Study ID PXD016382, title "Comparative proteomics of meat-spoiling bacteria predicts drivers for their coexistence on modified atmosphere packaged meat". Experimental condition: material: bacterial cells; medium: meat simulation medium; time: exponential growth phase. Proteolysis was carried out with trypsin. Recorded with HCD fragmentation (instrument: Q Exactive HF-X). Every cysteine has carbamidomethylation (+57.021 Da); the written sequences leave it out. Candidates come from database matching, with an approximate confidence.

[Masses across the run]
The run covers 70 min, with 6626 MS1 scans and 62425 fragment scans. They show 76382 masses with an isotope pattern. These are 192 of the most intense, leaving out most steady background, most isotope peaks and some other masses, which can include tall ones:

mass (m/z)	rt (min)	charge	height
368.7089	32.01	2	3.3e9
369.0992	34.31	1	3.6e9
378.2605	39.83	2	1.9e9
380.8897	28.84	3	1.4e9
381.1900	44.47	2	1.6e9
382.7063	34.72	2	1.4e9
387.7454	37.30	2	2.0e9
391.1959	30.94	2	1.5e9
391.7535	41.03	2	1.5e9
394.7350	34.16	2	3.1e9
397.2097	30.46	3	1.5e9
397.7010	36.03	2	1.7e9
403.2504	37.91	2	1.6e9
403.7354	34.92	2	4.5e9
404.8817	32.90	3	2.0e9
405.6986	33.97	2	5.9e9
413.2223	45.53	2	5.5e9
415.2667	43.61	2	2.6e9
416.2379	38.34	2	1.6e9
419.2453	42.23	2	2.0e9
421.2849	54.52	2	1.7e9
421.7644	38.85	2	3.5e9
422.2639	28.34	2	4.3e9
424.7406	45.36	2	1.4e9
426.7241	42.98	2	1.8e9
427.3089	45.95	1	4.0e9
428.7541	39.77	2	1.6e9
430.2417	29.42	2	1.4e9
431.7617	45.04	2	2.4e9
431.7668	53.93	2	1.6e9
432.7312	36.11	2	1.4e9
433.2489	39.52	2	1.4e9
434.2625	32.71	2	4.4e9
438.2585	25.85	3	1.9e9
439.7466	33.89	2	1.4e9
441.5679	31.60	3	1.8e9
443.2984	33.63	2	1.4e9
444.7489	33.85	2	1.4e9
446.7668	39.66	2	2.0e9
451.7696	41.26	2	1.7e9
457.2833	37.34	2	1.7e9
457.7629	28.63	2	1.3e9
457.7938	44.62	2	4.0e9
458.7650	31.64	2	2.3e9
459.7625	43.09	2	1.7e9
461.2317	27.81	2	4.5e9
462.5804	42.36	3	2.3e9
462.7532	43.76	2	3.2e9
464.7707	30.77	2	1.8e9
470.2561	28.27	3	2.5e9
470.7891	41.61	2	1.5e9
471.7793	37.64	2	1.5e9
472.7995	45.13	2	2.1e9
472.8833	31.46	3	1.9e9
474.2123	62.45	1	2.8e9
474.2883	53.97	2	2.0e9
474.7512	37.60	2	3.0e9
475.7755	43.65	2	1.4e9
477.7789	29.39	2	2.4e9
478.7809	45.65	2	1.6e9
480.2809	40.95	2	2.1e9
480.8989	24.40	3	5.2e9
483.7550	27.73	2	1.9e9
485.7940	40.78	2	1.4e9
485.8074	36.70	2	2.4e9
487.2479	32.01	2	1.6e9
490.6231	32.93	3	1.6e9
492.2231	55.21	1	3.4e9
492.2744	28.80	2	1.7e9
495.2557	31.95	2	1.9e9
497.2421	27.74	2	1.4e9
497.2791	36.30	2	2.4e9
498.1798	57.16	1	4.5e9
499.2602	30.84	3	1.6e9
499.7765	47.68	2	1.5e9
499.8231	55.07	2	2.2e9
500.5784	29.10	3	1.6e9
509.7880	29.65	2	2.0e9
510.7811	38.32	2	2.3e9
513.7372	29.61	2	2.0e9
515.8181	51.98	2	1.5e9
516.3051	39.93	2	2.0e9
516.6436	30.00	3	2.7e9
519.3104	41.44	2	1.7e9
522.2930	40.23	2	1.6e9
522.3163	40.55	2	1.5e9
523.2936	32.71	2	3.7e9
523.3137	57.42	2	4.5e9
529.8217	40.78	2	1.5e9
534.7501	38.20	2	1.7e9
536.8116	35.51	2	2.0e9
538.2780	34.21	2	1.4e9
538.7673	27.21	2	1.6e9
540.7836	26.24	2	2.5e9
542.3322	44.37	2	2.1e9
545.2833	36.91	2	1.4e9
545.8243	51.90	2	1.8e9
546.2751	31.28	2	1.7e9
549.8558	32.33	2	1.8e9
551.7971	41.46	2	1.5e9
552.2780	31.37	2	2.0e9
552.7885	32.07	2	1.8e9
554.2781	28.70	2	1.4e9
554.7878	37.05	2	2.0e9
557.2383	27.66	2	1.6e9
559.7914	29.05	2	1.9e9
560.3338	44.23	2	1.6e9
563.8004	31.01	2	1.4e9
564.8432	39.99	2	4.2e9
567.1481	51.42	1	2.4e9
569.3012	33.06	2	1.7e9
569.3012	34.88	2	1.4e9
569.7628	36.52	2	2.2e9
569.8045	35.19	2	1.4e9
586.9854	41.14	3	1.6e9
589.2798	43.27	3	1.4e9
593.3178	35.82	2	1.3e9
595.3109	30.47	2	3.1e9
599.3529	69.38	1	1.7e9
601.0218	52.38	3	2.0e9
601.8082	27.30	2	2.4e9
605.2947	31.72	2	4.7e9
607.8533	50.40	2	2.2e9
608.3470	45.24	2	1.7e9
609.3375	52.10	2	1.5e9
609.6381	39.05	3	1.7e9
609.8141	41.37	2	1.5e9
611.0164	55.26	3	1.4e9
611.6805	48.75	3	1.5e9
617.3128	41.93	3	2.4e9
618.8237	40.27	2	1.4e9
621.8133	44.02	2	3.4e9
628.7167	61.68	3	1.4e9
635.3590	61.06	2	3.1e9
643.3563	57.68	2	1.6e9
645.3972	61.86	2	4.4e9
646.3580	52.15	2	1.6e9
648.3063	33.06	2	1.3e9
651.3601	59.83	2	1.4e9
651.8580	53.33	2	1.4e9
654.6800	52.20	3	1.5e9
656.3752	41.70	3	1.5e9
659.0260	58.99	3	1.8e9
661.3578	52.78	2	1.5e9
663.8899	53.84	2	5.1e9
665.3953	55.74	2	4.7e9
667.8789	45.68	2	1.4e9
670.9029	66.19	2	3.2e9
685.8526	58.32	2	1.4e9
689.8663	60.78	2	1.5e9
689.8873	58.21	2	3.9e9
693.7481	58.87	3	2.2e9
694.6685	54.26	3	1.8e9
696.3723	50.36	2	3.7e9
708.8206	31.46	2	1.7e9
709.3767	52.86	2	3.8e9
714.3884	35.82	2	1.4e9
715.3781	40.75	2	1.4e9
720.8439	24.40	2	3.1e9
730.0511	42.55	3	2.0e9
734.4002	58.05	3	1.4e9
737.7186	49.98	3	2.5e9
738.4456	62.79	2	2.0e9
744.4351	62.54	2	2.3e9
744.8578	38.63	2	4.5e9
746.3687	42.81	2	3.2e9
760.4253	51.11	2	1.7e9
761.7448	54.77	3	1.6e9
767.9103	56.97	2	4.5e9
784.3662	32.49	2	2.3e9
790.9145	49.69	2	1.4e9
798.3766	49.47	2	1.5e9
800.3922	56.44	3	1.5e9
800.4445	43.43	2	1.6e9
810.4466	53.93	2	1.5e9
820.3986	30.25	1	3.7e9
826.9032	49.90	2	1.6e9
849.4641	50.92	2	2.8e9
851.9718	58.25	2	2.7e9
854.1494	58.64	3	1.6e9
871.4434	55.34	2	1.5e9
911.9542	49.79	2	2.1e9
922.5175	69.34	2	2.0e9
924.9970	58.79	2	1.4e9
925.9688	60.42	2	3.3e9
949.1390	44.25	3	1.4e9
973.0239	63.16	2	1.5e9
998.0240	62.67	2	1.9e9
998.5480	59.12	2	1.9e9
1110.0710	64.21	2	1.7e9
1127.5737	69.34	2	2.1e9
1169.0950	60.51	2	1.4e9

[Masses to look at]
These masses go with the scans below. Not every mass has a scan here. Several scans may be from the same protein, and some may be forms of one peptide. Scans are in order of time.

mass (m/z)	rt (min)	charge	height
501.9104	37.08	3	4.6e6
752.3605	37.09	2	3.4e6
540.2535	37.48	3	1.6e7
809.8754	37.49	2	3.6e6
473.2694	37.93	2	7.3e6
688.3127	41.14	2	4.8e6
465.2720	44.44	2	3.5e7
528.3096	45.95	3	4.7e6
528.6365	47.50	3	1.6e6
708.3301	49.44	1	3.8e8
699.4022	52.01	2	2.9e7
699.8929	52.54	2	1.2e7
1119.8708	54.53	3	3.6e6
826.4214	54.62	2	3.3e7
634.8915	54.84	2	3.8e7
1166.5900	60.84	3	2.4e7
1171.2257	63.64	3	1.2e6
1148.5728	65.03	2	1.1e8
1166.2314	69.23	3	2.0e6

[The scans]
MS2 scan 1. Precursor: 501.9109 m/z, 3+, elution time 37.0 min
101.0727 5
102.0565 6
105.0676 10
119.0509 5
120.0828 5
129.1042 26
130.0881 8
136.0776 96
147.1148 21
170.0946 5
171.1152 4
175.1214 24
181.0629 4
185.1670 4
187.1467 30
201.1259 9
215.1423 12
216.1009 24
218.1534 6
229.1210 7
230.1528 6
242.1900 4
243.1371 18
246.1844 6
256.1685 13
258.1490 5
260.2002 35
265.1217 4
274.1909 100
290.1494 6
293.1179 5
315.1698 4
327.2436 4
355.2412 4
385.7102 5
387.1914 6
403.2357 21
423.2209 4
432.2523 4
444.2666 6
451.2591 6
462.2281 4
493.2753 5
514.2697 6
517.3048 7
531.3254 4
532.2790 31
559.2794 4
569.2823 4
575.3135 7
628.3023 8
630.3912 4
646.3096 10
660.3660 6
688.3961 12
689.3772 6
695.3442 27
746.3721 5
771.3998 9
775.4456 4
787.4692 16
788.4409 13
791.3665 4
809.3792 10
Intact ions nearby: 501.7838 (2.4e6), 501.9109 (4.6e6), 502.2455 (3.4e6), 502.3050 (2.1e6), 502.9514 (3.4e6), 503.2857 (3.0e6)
Ions assigned:
175.1214  y1 +R
290.1494  y2 +D
403.2357  y3 +L
532.2790  y4 +E
695.3442  y5 +Y
230.1528  b2 +KT
559.2794  b5 +VDD
646.3096  b6 +S
809.3792  b7 +Y
514.2697  y4-H2O
628.3023  b6-H2O
791.3665  b7-H2O
102.0565  E immonium
136.0776  Y immonium
Best candidate: KTVDDSYYELDR (very strong)

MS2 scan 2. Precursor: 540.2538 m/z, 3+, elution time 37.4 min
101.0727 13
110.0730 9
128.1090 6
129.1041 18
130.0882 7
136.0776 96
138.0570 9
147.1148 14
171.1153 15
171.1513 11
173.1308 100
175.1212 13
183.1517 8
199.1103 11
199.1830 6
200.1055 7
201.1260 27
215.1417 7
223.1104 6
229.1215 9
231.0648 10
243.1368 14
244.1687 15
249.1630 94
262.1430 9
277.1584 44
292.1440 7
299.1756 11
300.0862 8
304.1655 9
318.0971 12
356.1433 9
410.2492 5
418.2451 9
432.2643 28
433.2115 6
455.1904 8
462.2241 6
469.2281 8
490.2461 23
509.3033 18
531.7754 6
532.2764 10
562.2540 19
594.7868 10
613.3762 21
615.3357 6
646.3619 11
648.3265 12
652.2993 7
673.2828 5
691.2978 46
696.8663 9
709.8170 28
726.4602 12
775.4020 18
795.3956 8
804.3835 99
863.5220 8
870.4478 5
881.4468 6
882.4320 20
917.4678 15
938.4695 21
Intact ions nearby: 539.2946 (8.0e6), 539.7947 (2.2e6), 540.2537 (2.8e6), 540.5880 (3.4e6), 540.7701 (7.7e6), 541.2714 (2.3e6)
Ions assigned:
147.1148  y1 +K
262.1430  y2 +D
418.2451  y3 +R
646.3619  y5 +LD
775.4020  y6 +E
938.4695  y7 +Y
594.7868  y9(2+) +SY
652.2993  y10(2+) +D
709.8170  y11(2+) +D
201.1260  b2 +TV
129.1041  y1-H2O
130.0882  y1-NH3
173.1308  a2
300.0862  int DDS-H2O
318.0971  int DDS
136.0776  Y immonium
Best candidate: TVDDSYYELDRDK (very strong)
Probably mixed in: TPSFSVAEDK (2+, m/z 540.77): b2 199.1103, b4 433.2115, y4 462.2241, y6 648.3265, y7 795.3956, y8 882.4320

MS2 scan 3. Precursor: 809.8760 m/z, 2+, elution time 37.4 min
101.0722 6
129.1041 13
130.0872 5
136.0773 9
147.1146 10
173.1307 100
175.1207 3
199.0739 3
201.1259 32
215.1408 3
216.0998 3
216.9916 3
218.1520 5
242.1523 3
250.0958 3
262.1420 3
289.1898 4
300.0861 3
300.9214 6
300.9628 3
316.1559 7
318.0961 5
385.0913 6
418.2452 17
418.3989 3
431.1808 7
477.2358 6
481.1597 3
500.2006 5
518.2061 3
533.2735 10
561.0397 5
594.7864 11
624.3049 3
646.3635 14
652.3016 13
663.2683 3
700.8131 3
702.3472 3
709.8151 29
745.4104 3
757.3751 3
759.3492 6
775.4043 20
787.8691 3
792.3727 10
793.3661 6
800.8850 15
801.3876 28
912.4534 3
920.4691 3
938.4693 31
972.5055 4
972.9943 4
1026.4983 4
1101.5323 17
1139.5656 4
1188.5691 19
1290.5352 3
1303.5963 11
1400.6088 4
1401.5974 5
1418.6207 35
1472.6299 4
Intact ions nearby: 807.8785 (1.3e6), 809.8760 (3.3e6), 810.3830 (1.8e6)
The same neutral mass as scan 2, at another charge and at about the same time. Shared peaks include that scan's y2, y3, y5, y6, y7, y9(2+), y10(2+) and y11(2+).
Ions assigned:
147.1146  y1 +K
262.1420  y2 +D
418.2452  y3 +R
533.2735  y4 +D
646.3635  y5 +L
775.4043  y6 +E
938.4693  y7 +Y
1101.5323  y8 +Y
1188.5691  y9 +S
594.7864  y9(2+)
1303.5963  y10 +D
652.3016  y10(2+)
1418.6207  y11 +D
709.8151  y11(2+)
759.3492  y12(2+) +V
201.1259  b2 +TV
316.1559  b3 +D
431.1808  b4 +D
1472.6299  b12
129.1041  y1-H2O
130.0872  y1-NH3
1400.6088  y11-H2O
1401.5974  y11-NH3
700.8131  y11-H2O(2+)
500.2006  b5-H2O
663.2683  b6-H2O
173.1307  a2
300.0861  int DDS-H2O
318.0961  int DDS
481.1597  int DDSY
136.0773  Y immonium
Best candidate: TVDDSYYELDRDK (very strong)

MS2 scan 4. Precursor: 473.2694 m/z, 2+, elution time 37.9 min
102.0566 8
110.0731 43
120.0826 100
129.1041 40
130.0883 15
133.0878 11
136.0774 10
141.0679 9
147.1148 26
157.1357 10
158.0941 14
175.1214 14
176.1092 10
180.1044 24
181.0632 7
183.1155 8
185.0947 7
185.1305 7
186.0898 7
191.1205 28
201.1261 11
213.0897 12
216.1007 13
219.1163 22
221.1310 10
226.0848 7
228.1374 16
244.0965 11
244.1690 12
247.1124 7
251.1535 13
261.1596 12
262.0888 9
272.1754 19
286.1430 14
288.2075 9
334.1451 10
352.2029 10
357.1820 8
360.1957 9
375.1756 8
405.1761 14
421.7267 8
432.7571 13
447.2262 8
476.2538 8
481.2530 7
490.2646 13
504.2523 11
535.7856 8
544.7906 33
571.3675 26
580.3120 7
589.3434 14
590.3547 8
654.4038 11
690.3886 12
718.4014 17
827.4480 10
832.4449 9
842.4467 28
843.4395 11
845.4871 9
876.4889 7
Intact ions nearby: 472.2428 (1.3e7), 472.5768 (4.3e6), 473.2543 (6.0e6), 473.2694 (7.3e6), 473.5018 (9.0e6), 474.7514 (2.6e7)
Ions assigned:
175.1214  y1 +R
272.1754  y2 +P
571.3675  y5 +VSI
718.4014  y6 +M(ox)
832.4449  y7 +N
228.1374  b2 +IN
375.1756  b3 +M(ox)
158.0941  y1-NH3
654.4038  y6-CH4SO
Best candidate: INM(ox)VSIPR (strong)

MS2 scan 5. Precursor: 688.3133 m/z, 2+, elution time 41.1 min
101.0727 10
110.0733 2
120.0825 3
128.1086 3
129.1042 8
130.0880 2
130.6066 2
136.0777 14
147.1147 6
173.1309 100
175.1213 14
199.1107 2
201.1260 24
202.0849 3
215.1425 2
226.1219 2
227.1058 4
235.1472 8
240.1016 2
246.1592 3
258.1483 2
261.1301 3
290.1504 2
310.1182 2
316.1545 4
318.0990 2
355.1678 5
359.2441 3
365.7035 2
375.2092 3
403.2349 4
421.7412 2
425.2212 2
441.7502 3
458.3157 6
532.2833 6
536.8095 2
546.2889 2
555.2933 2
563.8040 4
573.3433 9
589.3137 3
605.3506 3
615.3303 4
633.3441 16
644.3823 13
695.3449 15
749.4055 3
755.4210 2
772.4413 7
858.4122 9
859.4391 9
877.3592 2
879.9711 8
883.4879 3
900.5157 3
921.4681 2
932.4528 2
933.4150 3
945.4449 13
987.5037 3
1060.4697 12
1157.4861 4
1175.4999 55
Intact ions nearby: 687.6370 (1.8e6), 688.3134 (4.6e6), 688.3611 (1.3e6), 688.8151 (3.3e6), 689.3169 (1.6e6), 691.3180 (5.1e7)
Relative to scan 1, this peptide measures about 128.10 Da lighter. Shared peaks include scan 1's y1, y2, y3, y4 and y5.
Ions assigned:
175.1213  y1 +R
290.1504  y2 +D
403.2349  y3 +L
532.2833  y4 +E
695.3449  y5 +Y
858.4122  y6 +Y
945.4449  y7 +S
1060.4697  y8 +D
1175.4999  y9 +D
201.1260  b2 +TV
316.1545  b3 +D
1157.4861  y9-H2O
173.1309  a2
318.0990  int DDS
136.0777  Y immonium
Best candidate: TVDDSYYELDR (very strong)

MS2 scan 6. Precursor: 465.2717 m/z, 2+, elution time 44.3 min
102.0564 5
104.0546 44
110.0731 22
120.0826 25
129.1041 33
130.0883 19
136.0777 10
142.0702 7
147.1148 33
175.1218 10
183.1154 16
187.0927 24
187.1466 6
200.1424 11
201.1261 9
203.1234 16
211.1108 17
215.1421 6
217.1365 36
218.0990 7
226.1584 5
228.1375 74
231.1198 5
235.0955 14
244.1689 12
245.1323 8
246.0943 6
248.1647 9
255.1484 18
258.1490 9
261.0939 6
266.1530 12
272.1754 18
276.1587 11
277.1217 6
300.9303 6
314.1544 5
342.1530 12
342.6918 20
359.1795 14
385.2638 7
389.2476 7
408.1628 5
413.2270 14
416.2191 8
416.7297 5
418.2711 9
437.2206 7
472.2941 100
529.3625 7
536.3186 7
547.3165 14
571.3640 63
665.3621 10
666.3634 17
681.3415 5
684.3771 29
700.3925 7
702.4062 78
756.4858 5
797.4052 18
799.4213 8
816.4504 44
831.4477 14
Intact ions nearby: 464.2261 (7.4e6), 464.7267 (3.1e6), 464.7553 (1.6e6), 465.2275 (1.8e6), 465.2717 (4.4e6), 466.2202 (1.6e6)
Relative to scan 4, this peptide measures about 16.00 Da lighter. The peaks in common include that scan's b2, y1, y2 and y5. Shifted by that mass: that scan's b3 to 359.1795, y6 to 702.4062, y7 to 816.4504.
Ions assigned:
175.1218  y1 +R
272.1754  y2 +P
385.2638  y3 +I
472.2941  y4 +S
571.3640  y5 +V
702.4062  y6 +M
816.4504  y7 +N
228.1375  b2 +IN
359.1795  b3 +M
255.1484  y2-NH3
799.4213  y7-NH3
211.1108  b2-NH3
342.1530  b3-NH3
200.1424  a2
183.1154  int SI-H2O
201.1261  int SI
203.1234  int MV-CO
218.0990  int NM-CO
231.1198  int MV
246.0943  int NM
104.0546  M immonium
Best candidate: INMVSIPR (very strong)

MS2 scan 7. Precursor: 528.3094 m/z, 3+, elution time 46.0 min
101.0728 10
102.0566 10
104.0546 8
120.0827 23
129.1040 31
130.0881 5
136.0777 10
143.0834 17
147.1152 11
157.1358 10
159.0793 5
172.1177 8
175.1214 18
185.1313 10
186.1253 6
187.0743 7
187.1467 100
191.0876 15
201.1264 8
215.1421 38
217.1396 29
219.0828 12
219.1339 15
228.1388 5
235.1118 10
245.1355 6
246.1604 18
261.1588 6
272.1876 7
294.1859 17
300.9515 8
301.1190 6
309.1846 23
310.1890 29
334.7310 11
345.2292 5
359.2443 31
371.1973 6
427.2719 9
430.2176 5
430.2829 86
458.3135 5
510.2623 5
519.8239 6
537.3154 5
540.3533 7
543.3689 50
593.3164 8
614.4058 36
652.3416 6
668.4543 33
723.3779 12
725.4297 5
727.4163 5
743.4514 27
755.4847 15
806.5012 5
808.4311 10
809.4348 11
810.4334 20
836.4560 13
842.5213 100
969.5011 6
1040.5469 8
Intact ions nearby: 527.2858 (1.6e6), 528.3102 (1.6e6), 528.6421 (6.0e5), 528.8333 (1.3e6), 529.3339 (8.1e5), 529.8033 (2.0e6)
Ions assigned:
175.1214  y1 +R
246.1604  y2 +A
359.2443  y3 +L
430.2829  y4 +A
543.3689  y5 +L
272.1876  y5(2+)
614.4058  y6 +A
743.4514  y7 +E
186.1253  b2 +GK
427.2719  b4 +QL
540.3533  b5 +L
969.5011  b9
1040.5469  b10 +A
725.4297  y7-H2O
301.1190  int NGE
101.0728  Q immonium
102.0566  E immonium
Best candidate: GKQLLNGEEALALAR (very strong)

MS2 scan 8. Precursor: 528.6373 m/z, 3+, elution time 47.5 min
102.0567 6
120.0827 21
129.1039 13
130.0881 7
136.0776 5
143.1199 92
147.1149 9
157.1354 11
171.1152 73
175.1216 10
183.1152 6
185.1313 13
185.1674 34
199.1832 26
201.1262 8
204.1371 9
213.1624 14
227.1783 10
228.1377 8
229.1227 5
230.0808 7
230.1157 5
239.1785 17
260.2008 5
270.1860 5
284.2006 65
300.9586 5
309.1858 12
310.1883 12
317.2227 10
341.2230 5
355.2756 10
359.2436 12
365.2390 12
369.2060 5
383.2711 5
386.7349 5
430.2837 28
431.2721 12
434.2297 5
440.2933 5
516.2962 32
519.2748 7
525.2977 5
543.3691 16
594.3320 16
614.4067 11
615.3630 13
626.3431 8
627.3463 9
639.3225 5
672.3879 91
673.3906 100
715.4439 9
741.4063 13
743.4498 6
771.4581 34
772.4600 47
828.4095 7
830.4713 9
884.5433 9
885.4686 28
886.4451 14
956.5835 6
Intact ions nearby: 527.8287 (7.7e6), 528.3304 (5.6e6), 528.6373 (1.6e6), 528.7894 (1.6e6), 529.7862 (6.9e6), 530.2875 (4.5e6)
Against scan 7, the neutral mass is about 0.98 Da heavier. Shared peaks include scan 7's y1, y3, y4, y5, y6 and y7.
Ions assigned:
175.1216  y1 +R
359.2436  y3 +LA
430.2837  y4 +A
543.3691  y5 +L
614.4067  y6 +A
743.4498  y7 +E
627.3463  y12-NH3(2+)
102.0567  E immonium
Best candidate: GKQLLN(deam)GEEALALAR (moderate)

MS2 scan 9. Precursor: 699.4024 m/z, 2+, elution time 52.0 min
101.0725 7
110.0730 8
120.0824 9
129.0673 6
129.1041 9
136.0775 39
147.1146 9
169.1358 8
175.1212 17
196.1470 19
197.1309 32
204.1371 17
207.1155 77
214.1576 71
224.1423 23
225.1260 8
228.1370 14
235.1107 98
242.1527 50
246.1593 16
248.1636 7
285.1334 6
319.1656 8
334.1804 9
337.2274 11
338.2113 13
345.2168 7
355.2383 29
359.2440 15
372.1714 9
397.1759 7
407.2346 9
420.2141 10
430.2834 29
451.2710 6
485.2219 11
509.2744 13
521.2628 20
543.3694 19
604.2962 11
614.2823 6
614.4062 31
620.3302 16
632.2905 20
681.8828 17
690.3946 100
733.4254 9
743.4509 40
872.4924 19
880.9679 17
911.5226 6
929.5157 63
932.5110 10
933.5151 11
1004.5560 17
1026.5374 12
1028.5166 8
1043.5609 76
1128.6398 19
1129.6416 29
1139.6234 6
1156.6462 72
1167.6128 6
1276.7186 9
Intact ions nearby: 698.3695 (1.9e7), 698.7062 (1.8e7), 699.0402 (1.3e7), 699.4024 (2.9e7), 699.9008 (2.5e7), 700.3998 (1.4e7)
Relative to scan 7, the neutral mass is about 185.12 Da lighter. Recurring here: scan 7's y1, y2, y3, y4, y5, y6 and y7. Moved by the same mass: that scan's b4 to 242.1527 (b2 here), b5 to 355.2383 (b3 here).
Ions assigned:
175.1212  y1 +R
246.1593  y2 +A
359.2440  y3 +L
430.2834  y4 +A
543.3694  y5 +L
614.4062  y6 +A
743.4509  y7 +E
872.4924  y8 +E
929.5157  y9 +G
1043.5609  y10 +N
1156.6462  y11 +L
242.1527  b2 +QL
355.2383  b3 +L
1026.5374  y10-NH3
1139.6234  y11-NH3
224.1423  b2-H2O
225.1260  b2-NH3
337.2274  b3-H2O
338.2113  b3-NH3
451.2710  b4-H2O
509.2744  b5-NH3
101.0725  a1
214.1576  a2
690.3946  prec-H2O(2+)
228.1370  int LN
Best candidate: QLLNGEEALALAR (very strong)

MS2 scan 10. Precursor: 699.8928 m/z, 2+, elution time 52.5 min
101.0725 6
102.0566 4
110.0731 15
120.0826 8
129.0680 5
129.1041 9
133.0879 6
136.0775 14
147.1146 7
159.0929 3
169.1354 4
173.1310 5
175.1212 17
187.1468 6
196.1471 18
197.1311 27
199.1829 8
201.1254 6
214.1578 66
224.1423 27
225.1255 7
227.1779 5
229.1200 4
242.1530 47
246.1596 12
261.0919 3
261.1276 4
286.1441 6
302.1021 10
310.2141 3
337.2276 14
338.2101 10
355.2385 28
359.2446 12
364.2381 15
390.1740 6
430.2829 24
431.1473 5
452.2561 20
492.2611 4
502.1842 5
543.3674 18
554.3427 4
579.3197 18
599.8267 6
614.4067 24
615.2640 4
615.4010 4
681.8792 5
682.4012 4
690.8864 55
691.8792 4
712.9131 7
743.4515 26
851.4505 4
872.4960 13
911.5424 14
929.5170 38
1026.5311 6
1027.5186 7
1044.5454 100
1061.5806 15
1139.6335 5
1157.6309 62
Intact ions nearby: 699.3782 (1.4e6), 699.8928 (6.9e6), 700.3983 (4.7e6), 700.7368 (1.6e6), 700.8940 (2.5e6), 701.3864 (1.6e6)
Relative to scan 9, the neutral mass is about 0.98 Da heavier. Shared peaks include that scan's y2, y3, y4, y5, y6, y7, y8 and y9. Shifted by that mass: that scan's y10 to 1044.5454, y11 to 1157.6309.
Ions assigned:
175.1212  y1 +R
246.1596  y2 +A
359.2446  y3 +L
430.2829  y4 +A
543.3674  y5 +L
614.4067  y6 +A
743.4515  y7 +E
872.4960  y8 +E
929.5170  y9 +G
1044.5454  y10 +N(deam)
1157.6309  y11 +L
579.3197  y11(2+)
242.1530  b2 +QL
355.2385  b3 +L
1026.5311  y10-H2O
1027.5186  y10-NH3
224.1423  b2-H2O
225.1255  b2-NH3
337.2276  b3-H2O
338.2101  b3-NH3
452.2561  b4-H2O
101.0725  a1
214.1578  a2
690.8864  prec-H2O(2+)
199.1829  int LL-CO
201.1254  int LN(deam)-CO
227.1779  int LL
229.1200  int LN(deam)
286.1441  int LN(deam)G
302.1021  int N(deam)GE
431.1473  int N(deam)GEE
102.0566  E immonium
Best candidate: QLLN(deam)GEEALALAR (very strong)

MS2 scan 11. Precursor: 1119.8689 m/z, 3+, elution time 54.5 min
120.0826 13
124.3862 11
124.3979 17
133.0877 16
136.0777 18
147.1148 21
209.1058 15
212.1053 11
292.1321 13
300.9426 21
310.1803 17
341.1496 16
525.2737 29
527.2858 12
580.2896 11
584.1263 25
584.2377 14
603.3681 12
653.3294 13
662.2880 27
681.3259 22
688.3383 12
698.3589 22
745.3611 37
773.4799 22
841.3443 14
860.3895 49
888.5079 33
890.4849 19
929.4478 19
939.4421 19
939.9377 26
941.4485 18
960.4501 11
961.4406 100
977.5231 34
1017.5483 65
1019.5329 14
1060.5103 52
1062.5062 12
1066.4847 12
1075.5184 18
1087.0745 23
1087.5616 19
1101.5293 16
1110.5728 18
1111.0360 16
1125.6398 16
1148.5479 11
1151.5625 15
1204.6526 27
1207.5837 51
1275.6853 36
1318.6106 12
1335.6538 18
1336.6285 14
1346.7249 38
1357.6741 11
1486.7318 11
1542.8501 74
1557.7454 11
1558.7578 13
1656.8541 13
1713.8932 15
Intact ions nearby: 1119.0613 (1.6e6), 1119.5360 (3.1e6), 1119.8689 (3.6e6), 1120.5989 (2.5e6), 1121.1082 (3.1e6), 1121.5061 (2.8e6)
Ions assigned:
147.1148  y1 +K
310.1803  y2 +Y
525.2737  y4 +SQ
688.3383  y5 +Y
745.3611  y6 +G
860.3895  y7 +N(deam)
961.4406  y8 +T
1060.5103  y9 +V
1207.5837  y10 +F
603.3681  b5
773.4799  b7 +GL
888.5079  b8 +D
1017.5483  b9 +E
929.4478  b17(2+)
1148.5479  b20(2+) +YQF
1318.6106  y11-NH3
212.1053  int PN
292.1321  int YQ
341.1496  int EPN
584.2377  int PNEQD
120.0826  F immonium
136.0777  Y immonium
Best candidate: FRVSLGLDEPNEQDAADYQFVTN(deam)GYSQYK picked at isotope +2 (strong)

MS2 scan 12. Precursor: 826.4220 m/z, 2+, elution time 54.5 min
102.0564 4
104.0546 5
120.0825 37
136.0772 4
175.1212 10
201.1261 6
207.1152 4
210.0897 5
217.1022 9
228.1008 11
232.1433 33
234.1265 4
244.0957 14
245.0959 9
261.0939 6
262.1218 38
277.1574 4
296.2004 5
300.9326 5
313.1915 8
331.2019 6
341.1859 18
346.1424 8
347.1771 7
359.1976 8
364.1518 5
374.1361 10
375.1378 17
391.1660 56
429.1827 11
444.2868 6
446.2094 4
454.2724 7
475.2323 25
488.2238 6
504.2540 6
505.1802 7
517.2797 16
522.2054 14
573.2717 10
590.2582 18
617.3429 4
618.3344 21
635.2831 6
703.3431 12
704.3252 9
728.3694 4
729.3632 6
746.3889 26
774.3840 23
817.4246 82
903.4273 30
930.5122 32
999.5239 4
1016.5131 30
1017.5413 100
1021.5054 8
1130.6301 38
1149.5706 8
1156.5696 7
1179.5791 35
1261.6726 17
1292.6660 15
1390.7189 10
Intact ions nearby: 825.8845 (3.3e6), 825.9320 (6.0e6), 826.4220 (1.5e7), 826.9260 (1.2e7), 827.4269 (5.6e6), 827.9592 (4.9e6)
Ions assigned:
175.1212  y1 +R
232.1433  y2 +G
517.2797  y5 +GLD
618.3344  y6 +T
746.3889  y7 +Q
817.4246  y8 +A
930.5122  y9 +I
1017.5413  y10 +S
1130.6301  y11 +L
1261.6726  y12 +M
1390.7189  y13 +E
262.1218  b2 +FN
391.1660  b3 +E
522.2054  b4 +M
729.3632  y7-NH3
245.0959  b2-NH3
374.1361  b3-NH3
505.1802  b4-NH3
234.1265  a2
201.1261  int LS
244.0957  int NE
261.0939  int EM
313.1915  int IAQ
375.1378  int NEM
488.2238  int NEML
102.0564  E immonium
104.0546  M immonium
120.0825  F immonium
Best candidate: FNEMLSIAQTGLDGR (very strong)

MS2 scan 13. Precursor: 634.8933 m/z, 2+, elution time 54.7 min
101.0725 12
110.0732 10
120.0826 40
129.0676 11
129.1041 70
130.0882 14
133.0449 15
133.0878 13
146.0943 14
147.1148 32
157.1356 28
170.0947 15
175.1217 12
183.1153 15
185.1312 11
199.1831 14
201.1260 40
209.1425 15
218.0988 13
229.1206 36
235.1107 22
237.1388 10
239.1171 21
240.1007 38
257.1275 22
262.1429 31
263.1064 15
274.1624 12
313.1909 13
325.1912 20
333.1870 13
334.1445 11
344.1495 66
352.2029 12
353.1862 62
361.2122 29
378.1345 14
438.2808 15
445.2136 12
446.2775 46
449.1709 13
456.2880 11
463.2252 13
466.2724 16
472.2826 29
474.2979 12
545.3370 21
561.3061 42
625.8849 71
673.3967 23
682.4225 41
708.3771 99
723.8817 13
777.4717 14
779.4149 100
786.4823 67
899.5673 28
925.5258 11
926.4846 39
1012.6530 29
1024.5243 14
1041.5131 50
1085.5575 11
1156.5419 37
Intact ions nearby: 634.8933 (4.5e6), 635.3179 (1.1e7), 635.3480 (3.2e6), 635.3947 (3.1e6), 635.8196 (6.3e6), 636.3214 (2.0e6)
Ions assigned:
147.1148  y1 +K
262.1429  y2 +D
361.2122  y3 +V
474.2979  y4 +I
545.3370  y5 +A
673.3967  y6 +Q
786.4823  y7 +L
899.5673  y8 +I
1012.6530  y9 +L
257.1275  b2 +QQ
129.1041  y1-H2O
130.0882  y1-NH3
456.2880  y4-H2O
239.1171  b2-H2O
240.1007  b2-NH3
352.2029  b3-H2O
353.1862  b3-NH3
466.2724  b4-NH3
777.4717  b7-H2O
101.0725  a1
625.8849  prec-H2O(2+)
313.1909  int LQA
Best candidate: QQLILQAIVDK (very strong)
Probably mixed in: LDDFAFDLSAR (2+, m/z 635.32): y1 175.1217, b2 229.1206, b3 344.1495, y4 446.2775, y5 561.3061, y6 708.3771, y7 779.4149, y8 926.4846, y9 1041.5131, y10 1156.5419

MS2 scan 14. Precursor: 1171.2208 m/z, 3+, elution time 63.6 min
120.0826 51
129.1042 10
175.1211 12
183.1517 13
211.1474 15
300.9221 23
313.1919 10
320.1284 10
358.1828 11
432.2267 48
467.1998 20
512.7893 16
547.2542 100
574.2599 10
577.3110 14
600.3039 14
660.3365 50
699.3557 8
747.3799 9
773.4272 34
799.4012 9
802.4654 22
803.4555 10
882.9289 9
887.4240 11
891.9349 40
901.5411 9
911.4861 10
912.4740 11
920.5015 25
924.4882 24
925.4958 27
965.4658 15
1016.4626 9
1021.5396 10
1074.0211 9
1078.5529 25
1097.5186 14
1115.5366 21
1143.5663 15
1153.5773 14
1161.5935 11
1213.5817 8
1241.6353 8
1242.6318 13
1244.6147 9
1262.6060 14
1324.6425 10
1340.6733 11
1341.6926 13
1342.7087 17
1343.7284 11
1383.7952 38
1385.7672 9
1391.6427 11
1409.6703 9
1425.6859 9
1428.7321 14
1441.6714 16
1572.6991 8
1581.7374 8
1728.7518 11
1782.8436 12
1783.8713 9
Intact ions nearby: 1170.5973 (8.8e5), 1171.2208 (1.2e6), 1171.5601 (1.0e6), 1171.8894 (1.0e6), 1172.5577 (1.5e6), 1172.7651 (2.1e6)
Ions assigned:
175.1211  y1 +R
432.2267  y4 +GAE
547.2542  y5 +N(deam)
660.3365  y6 +I
773.4272  y7 +I
920.5015  y8 +F
1021.5396  y9 +T
1078.5529  y10 +G
1324.6425  y12 +DM
1425.6859  y13 +T
1572.6991  y14 +M(ox)
1782.8436  y16 +PL
891.9349  y16(2+)
965.4658  y17(2+) +F
887.4240  b8
1016.4626  b9 +E
1115.5366  b10 +V
1262.6060  b11 +F
1409.6703  b12 +F
1581.7374  b14 +GD
358.1828  y3-NH3
882.9289  y16-H2O(2+)
1097.5186  b10-H2O
1244.6147  b11-H2O
1391.6427  b12-H2O
183.1517  int PL-CO
211.1474  int PL
320.1284  int FGD
467.1998  int FFGD
574.2599  int PLM(ox)TD
120.0826  F immonium
Best candidate: ETGEVKDQEVFFGDFPLM(ox)TDMGTFIIN(deam)GAER picked at isotope +1 (strong)

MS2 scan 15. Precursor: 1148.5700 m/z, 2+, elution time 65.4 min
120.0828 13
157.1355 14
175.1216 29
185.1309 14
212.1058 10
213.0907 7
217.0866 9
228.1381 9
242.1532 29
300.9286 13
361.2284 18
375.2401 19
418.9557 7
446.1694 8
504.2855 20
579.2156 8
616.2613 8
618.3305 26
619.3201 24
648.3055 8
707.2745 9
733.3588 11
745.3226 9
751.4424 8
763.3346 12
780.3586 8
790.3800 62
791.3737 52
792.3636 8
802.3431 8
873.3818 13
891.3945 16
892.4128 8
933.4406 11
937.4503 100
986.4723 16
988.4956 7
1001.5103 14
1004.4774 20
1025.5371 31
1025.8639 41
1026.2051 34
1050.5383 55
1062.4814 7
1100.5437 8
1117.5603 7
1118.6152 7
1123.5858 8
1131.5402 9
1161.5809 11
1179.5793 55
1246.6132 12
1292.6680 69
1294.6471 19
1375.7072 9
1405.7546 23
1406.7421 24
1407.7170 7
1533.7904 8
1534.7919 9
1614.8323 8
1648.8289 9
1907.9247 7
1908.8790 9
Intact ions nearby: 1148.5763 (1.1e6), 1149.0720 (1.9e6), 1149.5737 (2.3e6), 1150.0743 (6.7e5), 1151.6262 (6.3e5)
Ions assigned:
175.1216  y1 +R
375.2401  y3 +SL
504.2855  y4 +E
618.3305  y5 +N
733.3588  y6 +D
790.3800  y7 +G
937.4503  y8 +F
1050.5383  y9 +I
1179.5793  y10 +E
1292.6680  y11 +L
1405.7546  y12 +I
1648.8289  y14 +DQ
1907.9247  y17 +GSD
185.1309  b2 +AL
242.1532  b3 +G
648.3055  b7
763.3346  b8 +D
891.3945  b9 +Q
1004.4774  b10 +I
1117.5603  b11 +L
1246.6132  b12 +E
1161.5809  y10-H2O
745.3226  b8-H2O
873.3818  b9-H2O
986.4723  b10-H2O
1100.5437  b11-NH3
157.1355  a2
217.0866  int ES
120.0828  F immonium
Best candidate: ALGFGSDDQILEIFGDNESLR (very strong)

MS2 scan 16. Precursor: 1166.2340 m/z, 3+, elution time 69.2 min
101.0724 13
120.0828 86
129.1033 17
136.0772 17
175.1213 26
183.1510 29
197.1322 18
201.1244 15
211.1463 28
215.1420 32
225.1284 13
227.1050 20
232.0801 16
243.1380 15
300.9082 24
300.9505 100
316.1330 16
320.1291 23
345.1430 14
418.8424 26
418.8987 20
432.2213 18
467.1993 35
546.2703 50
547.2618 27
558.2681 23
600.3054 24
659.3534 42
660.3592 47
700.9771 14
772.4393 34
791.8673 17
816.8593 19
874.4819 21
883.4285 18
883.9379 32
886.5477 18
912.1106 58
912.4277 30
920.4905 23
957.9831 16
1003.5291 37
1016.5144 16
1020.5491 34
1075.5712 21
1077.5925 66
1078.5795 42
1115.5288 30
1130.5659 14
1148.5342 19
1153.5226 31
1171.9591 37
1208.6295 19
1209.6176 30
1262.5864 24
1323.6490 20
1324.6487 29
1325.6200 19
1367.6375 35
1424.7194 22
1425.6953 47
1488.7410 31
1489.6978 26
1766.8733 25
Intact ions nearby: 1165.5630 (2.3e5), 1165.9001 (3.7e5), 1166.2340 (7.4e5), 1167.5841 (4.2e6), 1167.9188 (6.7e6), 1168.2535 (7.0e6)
Ions assigned:
175.1213  y1 +R
432.2213  y4 +GAE
546.2703  y5 +N
659.3534  y6 +I
772.4393  y7 +I
1020.5491  y9 +TF
1077.5925  y10 +G
1208.6295  y11 +M
1323.6490  y12 +D
1424.7194  y13 +T
883.4285  y16(2+) +PLM
1425.6953  y25(2+)
1489.6978  y26(2+) +K
1115.5288  b10
558.2681  b10(2+)
1262.5864  b11 +F
1003.5291  y9-NH3
320.1291  int FGD
467.1993  int FFGD
101.0724  Q immonium
120.0828  F immonium
660.3592  y6 isotope
883.9379  y16(2+) isotope
1324.6487  y12 isotope
Best candidate: ETGEVKDQEVFFGDFPLMTDMGTFIINGAER picked at isotope +3 (strong)

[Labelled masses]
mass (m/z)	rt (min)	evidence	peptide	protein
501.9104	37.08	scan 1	KTVDDSYYELDR	LCP family protein (A0AAW9K5X0)
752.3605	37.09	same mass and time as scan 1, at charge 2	KTVDDSYYELDR	LCP family protein (A0AAW9K5X0)
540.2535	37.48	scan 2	TVDDSYYELDRDK	LCP family protein (A0AAW9K5X0)
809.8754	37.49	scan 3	TVDDSYYELDRDK	LCP family protein (A0AAW9K5X0)
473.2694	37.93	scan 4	INM(ox)VSIPR	LCP family protein (A0AAW9K5X0)
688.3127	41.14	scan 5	TVDDSYYELDR	LCP family protein (A0AAW9K5X0)
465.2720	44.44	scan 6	INMVSIPR	LCP family protein (A0AAW9K5X0)
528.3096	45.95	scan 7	GKQLLNGEEALALAR	LCP family protein (A0AAW9K5X0)
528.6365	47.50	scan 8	GKQLLN(deam)GEEALALAR (uncertain)	LCP family protein (A0AAW9K5X0), if the peptide is right
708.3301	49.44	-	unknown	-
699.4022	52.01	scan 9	QLLNGEEALALAR	LCP family protein (A0AAW9K5X0)
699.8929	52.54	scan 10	QLLN(deam)GEEALALAR	LCP family protein (A0AAW9K5X0)
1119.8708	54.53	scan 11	FRVSLGLDEPNEQDAADYQFVTN(deam)GYSQYK picked at isotope +2	LCP family protein (A0AAW9K5X0)
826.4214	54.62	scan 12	FNEMLSIAQTGLDGR	LCP family protein (A0AAW9K5X0)
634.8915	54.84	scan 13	QQLILQAIVDK	LCP family protein (A0AAW9K5X0)
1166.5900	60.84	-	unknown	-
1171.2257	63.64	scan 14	ETGEVKDQEVFFGDFPLM(ox)TDMGTFIIN(deam)GAER picked at isotope +1	rpoB
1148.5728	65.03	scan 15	ALGFGSDDQILEIFGDNESLR	rpoB
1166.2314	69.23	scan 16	ETGEVKDQEVFFGDFPLMTDMGTFIINGAER picked at isotope +3	rpoB

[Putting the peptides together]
- Scans 1, 2, 3, 4, 5, 6, 7, 9, 10, 11, 12 and 13: 9 peptides of LCP family protein (RAK27_08945, A0AAW9K5X0). These scans cover residues 52-65, 118-125, 211-225, 239-249, 276-290 and 325-353 of its 374 residues. Scan 8 may belong here too.
- Scans 14, 15 and 16: 2 peptides of DNA-directed RNA polymerase subunit beta (rpoB, A0AAW9JRT0). These scans cover residues 105-135 and 201-221 of its 1193 residues.